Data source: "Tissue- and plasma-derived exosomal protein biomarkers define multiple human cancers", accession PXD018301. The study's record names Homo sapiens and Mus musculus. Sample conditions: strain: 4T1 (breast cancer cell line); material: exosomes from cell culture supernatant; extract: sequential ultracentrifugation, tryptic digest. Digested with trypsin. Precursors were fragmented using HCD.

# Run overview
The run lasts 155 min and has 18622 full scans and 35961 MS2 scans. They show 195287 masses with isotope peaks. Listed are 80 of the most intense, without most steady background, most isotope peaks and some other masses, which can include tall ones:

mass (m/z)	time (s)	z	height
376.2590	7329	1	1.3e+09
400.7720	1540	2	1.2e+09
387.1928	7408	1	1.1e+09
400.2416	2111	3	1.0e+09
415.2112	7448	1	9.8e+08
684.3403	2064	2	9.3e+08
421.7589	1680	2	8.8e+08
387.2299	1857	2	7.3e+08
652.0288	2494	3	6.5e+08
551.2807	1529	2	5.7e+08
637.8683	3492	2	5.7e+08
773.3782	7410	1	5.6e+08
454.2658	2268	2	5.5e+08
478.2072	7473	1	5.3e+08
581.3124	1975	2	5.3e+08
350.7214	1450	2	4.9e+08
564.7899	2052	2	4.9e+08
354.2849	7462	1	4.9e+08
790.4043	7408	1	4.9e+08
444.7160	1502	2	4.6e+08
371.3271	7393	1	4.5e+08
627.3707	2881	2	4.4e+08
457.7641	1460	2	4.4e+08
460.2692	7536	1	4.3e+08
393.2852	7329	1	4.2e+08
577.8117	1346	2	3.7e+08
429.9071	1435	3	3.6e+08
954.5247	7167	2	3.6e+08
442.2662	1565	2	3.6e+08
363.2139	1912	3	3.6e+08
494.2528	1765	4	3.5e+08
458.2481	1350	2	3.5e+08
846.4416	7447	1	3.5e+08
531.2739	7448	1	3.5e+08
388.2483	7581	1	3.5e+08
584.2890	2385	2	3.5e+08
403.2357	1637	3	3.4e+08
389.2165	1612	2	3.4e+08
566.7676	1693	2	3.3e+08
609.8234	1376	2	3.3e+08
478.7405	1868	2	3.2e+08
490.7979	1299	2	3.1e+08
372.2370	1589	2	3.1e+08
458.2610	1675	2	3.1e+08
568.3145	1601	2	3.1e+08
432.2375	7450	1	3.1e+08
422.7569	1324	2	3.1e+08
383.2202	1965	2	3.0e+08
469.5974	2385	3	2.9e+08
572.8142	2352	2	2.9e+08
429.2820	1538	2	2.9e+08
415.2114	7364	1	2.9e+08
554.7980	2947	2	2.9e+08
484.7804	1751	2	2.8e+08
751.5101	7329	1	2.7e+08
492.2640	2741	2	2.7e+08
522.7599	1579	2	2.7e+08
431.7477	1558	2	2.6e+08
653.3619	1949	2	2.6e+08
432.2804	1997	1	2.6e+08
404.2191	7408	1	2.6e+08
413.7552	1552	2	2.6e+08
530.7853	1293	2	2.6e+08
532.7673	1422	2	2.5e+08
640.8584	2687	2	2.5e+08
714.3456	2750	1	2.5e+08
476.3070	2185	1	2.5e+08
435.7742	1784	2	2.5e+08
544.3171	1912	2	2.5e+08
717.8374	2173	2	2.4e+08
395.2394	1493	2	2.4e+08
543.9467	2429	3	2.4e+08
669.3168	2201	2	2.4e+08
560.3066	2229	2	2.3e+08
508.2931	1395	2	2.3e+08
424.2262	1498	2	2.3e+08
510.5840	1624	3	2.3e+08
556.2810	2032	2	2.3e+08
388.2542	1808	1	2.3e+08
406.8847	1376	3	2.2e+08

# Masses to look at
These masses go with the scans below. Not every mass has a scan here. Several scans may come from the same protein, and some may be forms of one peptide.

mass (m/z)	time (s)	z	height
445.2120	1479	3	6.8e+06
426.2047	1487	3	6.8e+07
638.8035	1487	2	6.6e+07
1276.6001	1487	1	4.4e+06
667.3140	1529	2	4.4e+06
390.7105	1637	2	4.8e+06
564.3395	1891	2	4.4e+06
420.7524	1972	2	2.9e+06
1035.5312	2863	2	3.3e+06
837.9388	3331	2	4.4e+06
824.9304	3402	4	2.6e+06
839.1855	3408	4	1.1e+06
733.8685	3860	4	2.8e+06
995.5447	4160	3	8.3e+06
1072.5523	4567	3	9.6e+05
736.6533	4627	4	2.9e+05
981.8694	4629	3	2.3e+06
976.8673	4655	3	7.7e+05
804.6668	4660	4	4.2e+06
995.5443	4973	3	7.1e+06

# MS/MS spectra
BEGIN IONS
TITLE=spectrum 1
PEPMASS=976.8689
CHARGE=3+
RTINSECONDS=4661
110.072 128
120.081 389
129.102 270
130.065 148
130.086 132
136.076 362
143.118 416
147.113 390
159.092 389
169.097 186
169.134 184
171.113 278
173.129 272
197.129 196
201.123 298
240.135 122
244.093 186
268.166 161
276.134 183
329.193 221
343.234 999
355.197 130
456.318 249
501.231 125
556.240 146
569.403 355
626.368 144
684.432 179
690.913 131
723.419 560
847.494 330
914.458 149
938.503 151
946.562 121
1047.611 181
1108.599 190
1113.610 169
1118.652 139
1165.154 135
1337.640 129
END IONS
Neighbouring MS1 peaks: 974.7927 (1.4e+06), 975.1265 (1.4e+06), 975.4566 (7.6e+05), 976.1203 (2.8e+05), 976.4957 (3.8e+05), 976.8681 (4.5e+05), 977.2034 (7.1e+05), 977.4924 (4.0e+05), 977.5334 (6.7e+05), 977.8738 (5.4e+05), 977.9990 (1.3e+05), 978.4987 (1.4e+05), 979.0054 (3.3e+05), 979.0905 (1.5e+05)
Peak assignments:
* 147.113 = y1
* 343.234 = y3
* 456.318 = y4
* 569.403 = y5
* 684.432 = y6
* 847.494 = y7
* 946.562 = y8
* 1047.611 = y9
* 1118.652 = y10
* 1108.599 = y20(2+)
* 1165.154 = y21(2+)
* 171.113 = b2
* 501.231 = b5
* 1113.610 = b10
* 129.102 = y1-H2O
* 130.086 = y1-NH3
* 143.118 = a2
* 169.134 = internal PV-CO
* 173.129 = internal LS-CO
* 197.129 = internal PV
* 201.123 = internal LS
* 244.093 = internal DQ
* 136.076 = imm Y
Proposed sequence: AVDQSVLLMRPEAELSAATVYN[+0.9840]LLPVK
Confidence: 0.99
Could also be: none close

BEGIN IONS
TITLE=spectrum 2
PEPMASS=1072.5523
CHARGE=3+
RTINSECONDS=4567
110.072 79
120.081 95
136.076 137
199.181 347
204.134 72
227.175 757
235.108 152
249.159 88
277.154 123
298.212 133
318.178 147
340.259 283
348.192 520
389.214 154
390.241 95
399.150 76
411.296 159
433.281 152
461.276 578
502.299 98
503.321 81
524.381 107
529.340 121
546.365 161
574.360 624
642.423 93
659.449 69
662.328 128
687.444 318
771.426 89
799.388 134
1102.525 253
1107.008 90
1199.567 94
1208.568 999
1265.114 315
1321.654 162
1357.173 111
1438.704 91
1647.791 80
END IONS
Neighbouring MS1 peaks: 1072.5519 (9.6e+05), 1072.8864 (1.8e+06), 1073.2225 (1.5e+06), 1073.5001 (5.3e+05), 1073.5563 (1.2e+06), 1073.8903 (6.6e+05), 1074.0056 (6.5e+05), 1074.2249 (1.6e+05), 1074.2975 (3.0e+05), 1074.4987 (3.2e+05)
Peak assignments: none
Proposed sequence: no confident match

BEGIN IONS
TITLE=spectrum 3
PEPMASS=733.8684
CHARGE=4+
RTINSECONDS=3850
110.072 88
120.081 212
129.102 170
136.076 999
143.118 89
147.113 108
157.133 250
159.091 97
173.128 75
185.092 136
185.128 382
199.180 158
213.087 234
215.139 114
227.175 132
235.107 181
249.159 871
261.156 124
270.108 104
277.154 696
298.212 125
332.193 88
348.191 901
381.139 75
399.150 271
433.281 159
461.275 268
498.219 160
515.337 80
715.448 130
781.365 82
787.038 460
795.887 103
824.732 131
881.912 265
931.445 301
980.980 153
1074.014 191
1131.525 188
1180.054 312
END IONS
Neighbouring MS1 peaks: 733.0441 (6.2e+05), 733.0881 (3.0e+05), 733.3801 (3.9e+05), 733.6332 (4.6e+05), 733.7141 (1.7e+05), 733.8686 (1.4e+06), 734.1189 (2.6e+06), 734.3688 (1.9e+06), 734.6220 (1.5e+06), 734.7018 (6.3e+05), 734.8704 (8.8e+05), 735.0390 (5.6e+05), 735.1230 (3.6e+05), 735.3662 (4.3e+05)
Peak assignments:
* 147.113 = y1
* 261.156 = y2
* 332.193 = y3
* 795.887 = y13(2+)
* 881.912 = y15(2+)
* 931.445 = y16(2+)
* 980.980 = y17(2+)
* 1074.014 = y19(2+)
* 1131.525 = y20(2+)
* 1180.054 = y21(2+)
* 787.038 = y21(3+)
* 824.732 = y22(3+)
* 277.154 = b2
* 348.191 = b3
* 461.275 = b4
* 129.102 = y1-H2O
* 249.159 = a2
* 433.281 = a4
* 157.133 = internal AI-CO
* 185.092 = internal PD-CO
* 185.128 = internal AI
* 199.180 = internal IL-CO
* 213.087 = internal PD
* 227.175 = internal IL
* 235.107 = internal YA
* 270.108 = internal PDG
* 298.212 = internal AIL
* 399.150 = internal PDGE
* 498.219 = internal PDGEV
* 110.072 = imm H
* 136.076 = imm Y
Proposed sequence: IYAILPDGEVVGDSARYEIEHC[+57.0215]LANK
Confidence: 0.99
Could also be: none close

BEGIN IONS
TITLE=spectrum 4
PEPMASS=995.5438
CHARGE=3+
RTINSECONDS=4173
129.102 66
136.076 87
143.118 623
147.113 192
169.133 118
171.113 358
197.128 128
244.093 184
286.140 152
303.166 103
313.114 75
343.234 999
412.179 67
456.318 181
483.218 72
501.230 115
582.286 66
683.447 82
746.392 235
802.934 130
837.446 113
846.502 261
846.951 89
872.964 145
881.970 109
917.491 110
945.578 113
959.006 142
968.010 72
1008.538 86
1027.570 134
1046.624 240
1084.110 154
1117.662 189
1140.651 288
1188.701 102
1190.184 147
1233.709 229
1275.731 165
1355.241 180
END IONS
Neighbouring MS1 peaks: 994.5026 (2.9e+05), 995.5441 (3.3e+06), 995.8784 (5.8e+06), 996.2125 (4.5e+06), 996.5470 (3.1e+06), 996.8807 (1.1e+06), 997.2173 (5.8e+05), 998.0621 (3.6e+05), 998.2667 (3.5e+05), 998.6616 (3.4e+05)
Peak assignments: none
Proposed sequence: none found

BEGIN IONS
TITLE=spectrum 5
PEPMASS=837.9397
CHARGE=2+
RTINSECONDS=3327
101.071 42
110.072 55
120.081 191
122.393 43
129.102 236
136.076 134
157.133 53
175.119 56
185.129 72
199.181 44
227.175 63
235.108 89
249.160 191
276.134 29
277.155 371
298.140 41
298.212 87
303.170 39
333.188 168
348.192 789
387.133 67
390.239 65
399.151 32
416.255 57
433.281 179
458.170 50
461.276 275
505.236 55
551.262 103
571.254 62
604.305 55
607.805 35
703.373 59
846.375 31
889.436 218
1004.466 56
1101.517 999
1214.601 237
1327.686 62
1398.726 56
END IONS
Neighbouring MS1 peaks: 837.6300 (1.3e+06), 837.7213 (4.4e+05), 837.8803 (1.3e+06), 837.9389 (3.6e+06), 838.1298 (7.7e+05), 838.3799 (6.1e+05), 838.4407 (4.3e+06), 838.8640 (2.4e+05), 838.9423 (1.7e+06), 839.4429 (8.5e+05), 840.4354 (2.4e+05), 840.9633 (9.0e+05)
Against scan 3, this peptide measures about 1257.58 Da lighter. The peaks in common include that scan's b2, b3 and b4. Shifted by that mass, divided by the ion's charge: scan 3's y21(2+) to 551.262 (y11(2+) here).
Peak assignments:
* 175.119 = y1
* 333.188 = y3
* 505.236 = y5
* 604.305 = y6
* 703.373 = y7
* 889.436 = y9
* 1004.466 = y10
* 1101.517 = y11
* 551.262 = y11(2+)
* 1214.601 = y12
* 607.805 = y12(2+)
* 1327.686 = y13
* 1398.726 = y14
* 277.155 = b2
* 348.192 = b3
* 461.276 = b4
* 249.160 = a2
* 433.281 = a4
* 157.133 = internal AI-CO
* 185.129 = internal AI
* 199.181 = internal IL-CO
* 227.175 = internal IL
* 235.108 = internal YA
* 298.212 = internal AIL
* 399.151 = internal PDGE
* 136.076 = imm Y
Proposed sequence: IYAILPDGEVVGDSAR
Confidence: 0.99
Could also be: none close

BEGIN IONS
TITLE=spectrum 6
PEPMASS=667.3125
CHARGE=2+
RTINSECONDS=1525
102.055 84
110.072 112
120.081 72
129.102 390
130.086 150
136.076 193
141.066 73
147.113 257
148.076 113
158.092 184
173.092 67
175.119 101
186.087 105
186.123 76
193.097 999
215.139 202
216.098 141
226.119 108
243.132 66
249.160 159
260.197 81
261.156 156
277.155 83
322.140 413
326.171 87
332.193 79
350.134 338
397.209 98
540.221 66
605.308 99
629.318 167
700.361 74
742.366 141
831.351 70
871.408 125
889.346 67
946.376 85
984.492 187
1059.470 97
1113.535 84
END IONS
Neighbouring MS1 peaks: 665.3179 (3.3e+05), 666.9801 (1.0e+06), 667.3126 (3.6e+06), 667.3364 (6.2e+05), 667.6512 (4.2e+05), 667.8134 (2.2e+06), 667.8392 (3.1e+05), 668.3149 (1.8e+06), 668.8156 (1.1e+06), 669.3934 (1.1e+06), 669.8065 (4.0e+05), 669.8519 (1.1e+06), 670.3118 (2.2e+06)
Against scan 3, the neutral mass is about 1598.83 Da lighter. The peaks in common include that scan's y1, y2 and y3.
Peak assignments:
* 147.113 = y1
* 261.156 = y2
* 332.193 = y3
* 605.308 = y5
* 742.366 = y6
* 871.408 = y7
* 984.492 = y8
* 1113.535 = y9
* 350.134 = b2
* 889.346 = b6
* 129.102 = y1-H2O
* 130.086 = y1-NH3
* 193.097 = a1
* 322.140 = a2
* 158.092 = internal AN-CO
* 186.087 = internal AN
* 215.139 = internal EI-CO
* 243.132 = internal EI
* 540.221 = internal IEHC[+57.0215]
* 102.055 = imm E
* 110.072 = imm H
* 136.076 = imm Y
Proposed sequence: [+57.0215]-YEIEHC[+57.0215]LANK
Confidence: 0.85
Could also be: none close

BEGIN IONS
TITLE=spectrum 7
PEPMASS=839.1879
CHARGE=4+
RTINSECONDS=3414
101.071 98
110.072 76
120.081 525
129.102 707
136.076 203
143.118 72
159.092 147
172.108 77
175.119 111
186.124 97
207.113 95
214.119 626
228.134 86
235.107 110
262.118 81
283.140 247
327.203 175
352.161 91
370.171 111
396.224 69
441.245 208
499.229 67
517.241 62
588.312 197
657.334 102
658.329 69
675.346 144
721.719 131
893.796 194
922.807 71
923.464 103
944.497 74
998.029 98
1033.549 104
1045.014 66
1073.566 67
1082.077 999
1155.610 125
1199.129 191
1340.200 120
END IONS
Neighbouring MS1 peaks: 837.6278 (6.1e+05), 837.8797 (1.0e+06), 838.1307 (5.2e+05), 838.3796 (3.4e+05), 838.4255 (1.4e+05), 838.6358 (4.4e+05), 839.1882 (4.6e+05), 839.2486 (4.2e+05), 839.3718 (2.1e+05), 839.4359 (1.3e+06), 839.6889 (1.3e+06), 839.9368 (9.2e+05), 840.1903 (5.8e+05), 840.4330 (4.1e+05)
Peak assignments:
* 175.119 = y1
* 944.497 = y8
* 998.029 = y18(2+)
* 1033.549 = y19(2+)
* 1082.077 = y20(2+)
* 721.719 = y20(3+)
* 1155.610 = y21(2+)
* 1199.129 = y22(2+)
* 1340.200 = y25(2+)
* 893.796 = y25(3+)
* 922.807 = y26(3+)
* 214.119 = b2
* 327.203 = b3
* 441.245 = b4
* 588.312 = b5
* 675.346 = b6
* 1073.566 = y20-NH3(2+)
* 657.334 = b6-H2O
* 129.102 = a1
* 186.124 = a2
* 207.113 = internal FS-CO
* 228.134 = internal LN
* 235.107 = internal FS
* 262.118 = internal NF
* 283.140 = internal PGQ
* 370.171 = internal SPGQ
* 517.241 = internal PGQSF
* 101.071 = imm Q
* 110.072 = imm H
* 120.081 = imm F
Proposed sequence: [+57.0215]-VGLNFSPGQSFPASQAHLRVTASPQSLC[+57.0215]ALR
Confidence: 0.40
Could also be: none close

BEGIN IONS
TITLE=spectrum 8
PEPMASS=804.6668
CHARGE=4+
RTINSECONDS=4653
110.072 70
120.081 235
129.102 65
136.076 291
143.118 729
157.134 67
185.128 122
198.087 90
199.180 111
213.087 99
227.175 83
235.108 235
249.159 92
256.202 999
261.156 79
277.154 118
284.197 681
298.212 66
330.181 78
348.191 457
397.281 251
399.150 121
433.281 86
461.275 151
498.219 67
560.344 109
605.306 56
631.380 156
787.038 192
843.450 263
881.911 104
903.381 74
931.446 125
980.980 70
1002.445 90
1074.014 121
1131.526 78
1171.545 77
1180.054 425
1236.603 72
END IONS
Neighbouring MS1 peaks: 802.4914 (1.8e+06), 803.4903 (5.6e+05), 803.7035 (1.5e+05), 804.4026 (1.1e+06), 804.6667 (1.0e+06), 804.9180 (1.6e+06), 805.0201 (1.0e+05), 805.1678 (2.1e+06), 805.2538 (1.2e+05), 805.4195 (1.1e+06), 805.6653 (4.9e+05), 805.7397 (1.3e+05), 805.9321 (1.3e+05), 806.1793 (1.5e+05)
Peak assignments:
* 261.156 = y2
* 605.306 = y5
* 881.911 = y15(2+)
* 931.446 = y16(2+)
* 980.980 = y17(2+)
* 1074.014 = y19(2+)
* 1131.526 = y20(2+)
* 1180.054 = y21(2+)
* 787.038 = y21(3+)
* 1236.603 = y22(2+)
* 284.197 = b2
* 397.281 = b3
* 560.344 = b4
* 631.380 = b5
* 129.102 = y1-H2O
* 1171.545 = y21-NH3(2+)
* 143.118 = a1
* 256.202 = a2
* 157.134 = internal AI-CO
* 185.128 = internal AI
* 199.180 = internal LI-CO
* 213.087 = internal PD
* 227.175 = internal LI
* 235.108 = internal YA
* 249.159 = internal IY-CO
* 277.154 = internal IY
* 298.212 = internal AIL
* 348.191 = internal IYA
* 399.150 = internal PDGE
* 461.275 = internal LIYA
* 498.219 = internal PDGEV
* 110.072 = imm H
* 136.076 = imm Y
Proposed sequence: [+57.0215]-LLIYAILPDGEVVGDSARYEIEHC[+57.0215]LANK
Confidence: 0.35
Could also be: none close

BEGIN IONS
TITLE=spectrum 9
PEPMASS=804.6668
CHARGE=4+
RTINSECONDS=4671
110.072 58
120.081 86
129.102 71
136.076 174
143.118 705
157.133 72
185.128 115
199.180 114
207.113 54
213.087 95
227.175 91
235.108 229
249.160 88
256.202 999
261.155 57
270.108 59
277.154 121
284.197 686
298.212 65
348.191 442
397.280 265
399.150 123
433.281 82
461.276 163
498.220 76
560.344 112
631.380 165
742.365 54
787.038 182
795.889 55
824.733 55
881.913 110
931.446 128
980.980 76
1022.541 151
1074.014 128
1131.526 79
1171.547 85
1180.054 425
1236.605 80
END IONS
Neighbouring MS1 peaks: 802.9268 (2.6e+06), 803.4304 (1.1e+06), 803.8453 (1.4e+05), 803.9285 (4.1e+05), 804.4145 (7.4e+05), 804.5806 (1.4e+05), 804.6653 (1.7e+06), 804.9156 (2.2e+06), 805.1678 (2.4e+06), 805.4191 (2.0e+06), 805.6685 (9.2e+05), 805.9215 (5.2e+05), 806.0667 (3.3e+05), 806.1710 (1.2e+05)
Compared with scan 3, this peptide measures about 283.19 Da heavier. Recurring here: that scan's y15(2+), y16(2+), y17(2+), y19(2+), y20(2+), y21(2+), y21(3+) and y22(3+). Moved by the same mass: that scan's b2 to 560.344 (b4 here), b3 to 631.380 (b5 here).
Peak assignments:
* 261.155 = y2
* 742.365 = y6
* 795.889 = y13(2+)
* 881.913 = y15(2+)
* 931.446 = y16(2+)
* 980.980 = y17(2+)
* 1074.014 = y19(2+)
* 1131.526 = y20(2+)
* 1180.054 = y21(2+)
* 787.038 = y21(3+)
* 1236.605 = y22(2+)
* 824.733 = y22(3+)
* 284.197 = b2
* 397.280 = b3
* 560.344 = b4
* 631.380 = b5
* 129.102 = y1-H2O
* 1171.547 = y21-NH3(2+)
* 143.118 = a1
* 256.202 = a2
* 157.133 = internal AI-CO
* 185.128 = internal AI
* 199.180 = internal LI-CO
* 207.113 = internal YA-CO
* 213.087 = internal PD
* 227.175 = internal LI
* 235.108 = internal YA
* 249.160 = internal IY-CO
* 270.108 = internal PDG
* 277.154 = internal IY
* 298.212 = internal AIL
* 348.191 = internal IYA
* 399.150 = internal PDGE
* 461.276 = internal LIYA
* 498.220 = internal PDGEV
* 110.072 = imm H
* 136.076 = imm Y
Proposed sequence: [+57.0215]-LLIYAILPDGEVVGDSARYEIEHC[+57.0215]LANK
Confidence: 0.70
Could also be: none close

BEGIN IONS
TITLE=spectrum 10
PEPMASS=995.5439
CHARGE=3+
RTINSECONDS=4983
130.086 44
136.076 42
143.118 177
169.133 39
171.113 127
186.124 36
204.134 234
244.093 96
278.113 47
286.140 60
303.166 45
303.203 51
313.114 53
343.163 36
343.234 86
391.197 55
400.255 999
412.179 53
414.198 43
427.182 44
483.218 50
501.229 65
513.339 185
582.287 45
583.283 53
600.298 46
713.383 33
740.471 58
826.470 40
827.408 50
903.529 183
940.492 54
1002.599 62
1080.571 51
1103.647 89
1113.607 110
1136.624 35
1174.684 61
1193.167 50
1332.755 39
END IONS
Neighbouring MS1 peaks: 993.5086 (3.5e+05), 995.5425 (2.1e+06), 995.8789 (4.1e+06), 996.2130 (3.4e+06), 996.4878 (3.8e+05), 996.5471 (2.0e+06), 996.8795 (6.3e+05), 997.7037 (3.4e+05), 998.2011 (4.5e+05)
Peak assignments: none
Proposed sequence: no peptide assigned

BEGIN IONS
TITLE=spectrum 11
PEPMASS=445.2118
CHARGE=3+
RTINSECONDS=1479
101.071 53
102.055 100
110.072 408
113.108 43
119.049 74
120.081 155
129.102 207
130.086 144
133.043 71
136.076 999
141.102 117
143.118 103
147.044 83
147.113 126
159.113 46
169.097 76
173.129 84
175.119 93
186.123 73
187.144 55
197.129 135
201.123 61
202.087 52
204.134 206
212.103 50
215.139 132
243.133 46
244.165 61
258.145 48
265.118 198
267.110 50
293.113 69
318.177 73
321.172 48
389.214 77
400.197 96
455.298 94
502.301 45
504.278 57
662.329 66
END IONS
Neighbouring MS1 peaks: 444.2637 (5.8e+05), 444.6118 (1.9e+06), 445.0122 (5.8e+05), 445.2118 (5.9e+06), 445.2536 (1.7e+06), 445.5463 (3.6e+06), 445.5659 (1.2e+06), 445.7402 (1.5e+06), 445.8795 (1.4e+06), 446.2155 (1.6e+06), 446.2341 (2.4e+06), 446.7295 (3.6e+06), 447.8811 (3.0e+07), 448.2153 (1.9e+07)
Peak assignments: none
Proposed sequence: no peptide assigned

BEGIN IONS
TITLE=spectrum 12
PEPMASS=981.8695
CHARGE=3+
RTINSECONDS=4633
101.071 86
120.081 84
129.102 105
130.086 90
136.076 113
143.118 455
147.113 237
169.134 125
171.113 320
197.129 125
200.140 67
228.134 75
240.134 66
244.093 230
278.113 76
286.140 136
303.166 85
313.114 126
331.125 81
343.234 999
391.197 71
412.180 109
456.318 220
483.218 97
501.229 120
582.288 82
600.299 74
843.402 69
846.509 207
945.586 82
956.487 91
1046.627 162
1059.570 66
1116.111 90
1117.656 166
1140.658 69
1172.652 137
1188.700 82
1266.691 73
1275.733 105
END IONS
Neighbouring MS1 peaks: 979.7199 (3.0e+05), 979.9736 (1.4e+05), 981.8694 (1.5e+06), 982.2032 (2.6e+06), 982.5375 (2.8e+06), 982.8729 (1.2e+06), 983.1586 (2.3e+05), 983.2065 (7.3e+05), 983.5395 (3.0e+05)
Compared with scan 1, this peptide measures about 15.00 Da heavier. Recurring here: that scan's b2, b5, y1, y3 and y4. Moved by the same mass, divided by the ion's charge: scan 1's y20(2+) to 1116.111, y21(2+) to 1172.652.
Peak assignments:
* 147.113 = y1
* 343.234 = y3
* 456.318 = y4
* 846.509 = y7
* 945.586 = y8
* 1046.627 = y9
* 1117.656 = y10
* 1188.700 = y11
* 1275.733 = y12
* 1059.570 = y19(2+)
* 1116.111 = y20(2+)
* 1172.652 = y21(2+)
* 171.113 = b2
* 286.140 = b3
* 501.229 = b5
* 600.299 = b6
* 129.102 = y1-H2O
* 130.086 = y1-NH3
* 1140.658 = y21-CH4SO(2+)
* 483.218 = b5-H2O
* 582.288 = b6-H2O
* 143.118 = a2
* 169.134 = internal PV-CO
* 197.129 = internal PV
* 200.140 = internal NL-CO
* 228.134 = internal NL
* 244.093 = internal DQ
* 278.113 = internal YN
* 313.114 = internal DQS-H2O
* 331.125 = internal DQS
* 391.197 = internal YNL
* 101.071 = imm Q
* 136.076 = imm Y
Proposed sequence: AVDQSVLLM[+15.9949]RPEAELSAATVYNLLPVK
Confidence: 0.98
Could also be: none close

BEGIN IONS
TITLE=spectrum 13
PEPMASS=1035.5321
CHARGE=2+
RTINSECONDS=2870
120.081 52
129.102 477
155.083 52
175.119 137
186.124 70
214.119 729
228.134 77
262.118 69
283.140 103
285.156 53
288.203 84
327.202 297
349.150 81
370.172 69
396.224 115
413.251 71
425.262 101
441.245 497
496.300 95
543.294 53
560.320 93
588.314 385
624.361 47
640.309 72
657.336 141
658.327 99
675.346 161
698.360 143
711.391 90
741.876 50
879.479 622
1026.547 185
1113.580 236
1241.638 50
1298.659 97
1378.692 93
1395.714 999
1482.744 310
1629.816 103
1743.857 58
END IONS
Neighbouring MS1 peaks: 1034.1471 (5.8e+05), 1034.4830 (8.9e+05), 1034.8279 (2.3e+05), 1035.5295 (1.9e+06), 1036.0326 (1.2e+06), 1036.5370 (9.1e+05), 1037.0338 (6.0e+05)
Peak assignments:
* 175.119 = y1
* 288.203 = y2
* 425.262 = y3
* 496.300 = y4
* 624.361 = y5
* 711.391 = y6
* 879.479 = y8
* 1026.547 = y9
* 1113.580 = y10
* 1241.638 = y11
* 1298.659 = y12
* 1395.714 = y13
* 698.360 = y13(2+)
* 1482.744 = y14
* 741.876 = y14(2+)
* 1629.816 = y15
* 1743.857 = y16
* 214.119 = b2
* 327.202 = b3
* 441.245 = b4
* 588.314 = b5
* 675.346 = b6
* 1378.692 = y13-NH3
* 657.336 = b6-H2O
* 129.102 = a1
* 186.124 = a2
* 413.251 = a4
* 560.320 = a5
* 155.083 = internal PG
* 228.134 = internal LN
* 262.118 = internal NF
* 283.140 = internal PGQ
* 285.156 = internal GLN
* 349.150 = internal NFS
* 370.172 = internal SPGQ
* 120.081 = imm F
Proposed sequence: [+57.0215]-VGLNFSPGQSFPASQAHLR
Confidence: 0.75
Could also be: none close

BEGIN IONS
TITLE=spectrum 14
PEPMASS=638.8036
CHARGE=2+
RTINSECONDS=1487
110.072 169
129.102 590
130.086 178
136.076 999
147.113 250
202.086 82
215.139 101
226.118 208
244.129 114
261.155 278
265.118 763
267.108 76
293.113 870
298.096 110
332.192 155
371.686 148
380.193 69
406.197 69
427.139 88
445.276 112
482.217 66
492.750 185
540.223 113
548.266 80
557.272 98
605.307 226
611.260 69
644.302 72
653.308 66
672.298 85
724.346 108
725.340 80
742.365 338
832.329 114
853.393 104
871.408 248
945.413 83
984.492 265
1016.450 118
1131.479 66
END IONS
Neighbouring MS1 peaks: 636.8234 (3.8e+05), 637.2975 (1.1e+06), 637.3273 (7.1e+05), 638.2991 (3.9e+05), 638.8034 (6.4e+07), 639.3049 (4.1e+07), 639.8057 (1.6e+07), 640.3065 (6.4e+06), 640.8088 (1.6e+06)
Compared with scan 6, this peptide measures about 57.02 Da lighter. The peaks in common include that scan's y1, y2, y3, y5, y6, y7 and y8. Shifted by that mass: that scan's b2 to 293.113, b6 to 832.329.
Peak assignments:
* 147.113 = y1
* 261.155 = y2
* 332.192 = y3
* 445.276 = y4
* 605.307 = y5
* 742.365 = y6
* 371.686 = y6(2+)
* 871.408 = y7
* 984.492 = y8
* 492.750 = y8(2+)
* 557.272 = y9(2+)
* 293.113 = b2
* 406.197 = b3
* 672.298 = b5
* 832.329 = b6
* 945.413 = b7
* 1016.450 = b8
* 129.102 = y1-H2O
* 130.086 = y1-NH3
* 244.129 = y2-NH3
* 725.340 = y6-NH3
* 853.393 = y7-H2O
* 548.266 = y9-H2O(2+)
* 265.118 = a2
* 644.302 = a5
* 267.108 = internal EH
* 298.096 = internal HC[+57.0215]
* 380.193 = internal IEH
* 427.139 = internal EHC[+57.0215]
* 482.217 = internal HC[+57.0215]LA
* 540.223 = internal IEHC[+57.0215]
* 110.072 = imm H
* 136.076 = imm Y
Proposed sequence: YEIEHC[+57.0215]LANK
Confidence: 0.99
Could also be: none close

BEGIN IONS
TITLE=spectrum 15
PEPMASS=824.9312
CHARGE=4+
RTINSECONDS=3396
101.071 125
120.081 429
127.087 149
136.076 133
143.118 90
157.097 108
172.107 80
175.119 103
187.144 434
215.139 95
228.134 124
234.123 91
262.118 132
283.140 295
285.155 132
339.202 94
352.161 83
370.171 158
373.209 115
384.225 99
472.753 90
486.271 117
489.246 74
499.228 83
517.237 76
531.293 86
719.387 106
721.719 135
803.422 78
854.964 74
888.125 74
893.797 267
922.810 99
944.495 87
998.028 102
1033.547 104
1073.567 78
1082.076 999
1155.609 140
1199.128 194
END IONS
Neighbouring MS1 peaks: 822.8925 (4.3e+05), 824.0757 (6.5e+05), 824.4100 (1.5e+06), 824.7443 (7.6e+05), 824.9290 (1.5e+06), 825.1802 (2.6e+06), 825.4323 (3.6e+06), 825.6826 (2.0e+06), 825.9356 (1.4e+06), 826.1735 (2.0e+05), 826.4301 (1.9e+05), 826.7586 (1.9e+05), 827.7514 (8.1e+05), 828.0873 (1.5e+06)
Peak assignments:
* 175.119 = y1
* 719.387 = y6
* 944.495 = y8
* 472.753 = y8(2+)
* 854.964 = y15(2+)
* 1033.547 = y19(2+)
* 1082.076 = y20(2+)
* 721.719 = y20(3+)
* 1155.609 = y21(2+)
* 1199.128 = y22(2+)
* 893.797 = y25(3+)
* 922.810 = y26(3+)
* 157.097 = b2
* 384.225 = b4
* 531.293 = b5
* 1073.567 = y20-NH3(2+)
* 228.134 = internal LN
* 234.123 = internal NF-CO
* 262.118 = internal NF
* 283.140 = internal PGQ
* 285.155 = internal GLN
* 370.171 = internal SPGQ
* 517.237 = internal PGQSF
* 101.071 = imm Q
* 120.081 = imm F
Proposed sequence: VGLNFSPGQSFPASQAHLRVTASPQSLC[+57.0215]ALR
Confidence: 0.90
Could also be: none close

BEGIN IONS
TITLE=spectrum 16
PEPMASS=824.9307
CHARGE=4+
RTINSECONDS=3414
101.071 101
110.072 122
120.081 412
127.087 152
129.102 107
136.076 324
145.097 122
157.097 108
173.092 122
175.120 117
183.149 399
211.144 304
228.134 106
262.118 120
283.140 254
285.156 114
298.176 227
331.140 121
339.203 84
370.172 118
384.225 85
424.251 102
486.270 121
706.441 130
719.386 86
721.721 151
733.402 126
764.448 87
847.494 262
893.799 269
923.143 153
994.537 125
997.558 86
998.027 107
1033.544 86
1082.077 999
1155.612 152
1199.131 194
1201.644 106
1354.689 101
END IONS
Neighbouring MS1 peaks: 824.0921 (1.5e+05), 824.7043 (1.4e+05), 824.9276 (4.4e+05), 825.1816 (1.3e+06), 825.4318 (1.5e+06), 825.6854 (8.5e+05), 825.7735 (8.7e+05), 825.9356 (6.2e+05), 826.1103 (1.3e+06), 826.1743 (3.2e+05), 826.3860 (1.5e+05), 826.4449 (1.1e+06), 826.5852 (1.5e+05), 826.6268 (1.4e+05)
Same precursor as scan 15 and at about the same time. The peaks in common include that scan's y1, y6, y19(2+), y20(2+), y20(3+), y21(2+), y22(2+) and y25(3+).
Peak assignments:
* 175.120 = y1
* 719.386 = y6
* 1033.544 = y19(2+)
* 1082.077 = y20(2+)
* 721.721 = y20(3+)
* 1155.612 = y21(2+)
* 1199.131 = y22(2+)
* 893.799 = y25(3+)
* 157.097 = b2
* 384.225 = b4
* 129.102 = a2
* 145.097 = internal TA-CO
* 173.092 = internal TA
* 228.134 = internal LN
* 262.118 = internal NF
* 283.140 = internal PGQ
* 285.156 = internal GLN
* 370.172 = internal SPGQ
* 101.071 = imm Q
* 110.072 = imm H
* 120.081 = imm F
Proposed sequence: VGLNFSPGQSFPASQAHLRVTASPQSLC[+57.0215]ALR
Confidence: 0.90
Could also be: none close

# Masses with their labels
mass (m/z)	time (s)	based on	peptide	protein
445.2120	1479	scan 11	unknown	-
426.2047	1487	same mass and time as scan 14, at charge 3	YEIEHC[+57.0215]LANK	A2M of Bos taurus, a contaminant
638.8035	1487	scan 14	YEIEHC[+57.0215]LANK	A2M of Bos taurus, a contaminant
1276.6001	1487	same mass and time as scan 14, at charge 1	YEIEHC[+57.0215]LANK	A2M of Bos taurus, a contaminant
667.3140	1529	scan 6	[+57.0215]-YEIEHC[+57.0215]LANK	A2M of Bos taurus, a contaminant
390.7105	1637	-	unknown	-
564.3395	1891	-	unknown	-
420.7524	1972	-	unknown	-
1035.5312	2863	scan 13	[+57.0215]-VGLNFSPGQSFPASQAHLR (uncertain)	A2M of Bos taurus, a contaminant, if the peptide is right
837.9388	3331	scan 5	IYAILPDGEVVGDSAR	A2M of Bos taurus, a contaminant
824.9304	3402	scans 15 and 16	VGLNFSPGQSFPASQAHLRVTASPQSLC[+57.0215]ALR	A2M of Bos taurus, a contaminant
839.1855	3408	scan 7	[+57.0215]-VGLNFSPGQSFPASQAHLRVTASPQSLC[+57.0215]ALR (only a guess)	A2M of Bos taurus, a contaminant, if the peptide is right
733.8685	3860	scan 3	IYAILPDGEVVGDSARYEIEHC[+57.0215]LANK	A2M of Bos taurus, a contaminant
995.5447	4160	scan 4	unknown	-
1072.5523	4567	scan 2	unknown	-
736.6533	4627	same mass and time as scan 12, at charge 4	AVDQSVLLM[+15.9949]RPEAELSAATVYNLLPVK	A2M of Bos taurus, a contaminant
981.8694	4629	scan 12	AVDQSVLLM[+15.9949]RPEAELSAATVYNLLPVK	A2M of Bos taurus, a contaminant
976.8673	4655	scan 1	AVDQSVLLMRPEAELSAATVYN[+0.9840]LLPVK	A2M of Bos taurus, a contaminant
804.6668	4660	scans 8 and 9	[+57.0215]-LLIYAILPDGEVVGDSARYEIEHC[+57.0215]LANK (uncertain)	A2M of Bos taurus, a contaminant, if the peptide is right
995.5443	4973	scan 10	unknown	-

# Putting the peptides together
- Scans 1, 3, 5, 6, 12, 14, 15 and 16: 5 peptides of Alpha-2-macroglobulin (A2M, Q7SIH1, Bos taurus), a common contaminant. These scans cover residues 542-625 of its 1510 residues. Scans 7, 8, 9 and 13 may belong here too.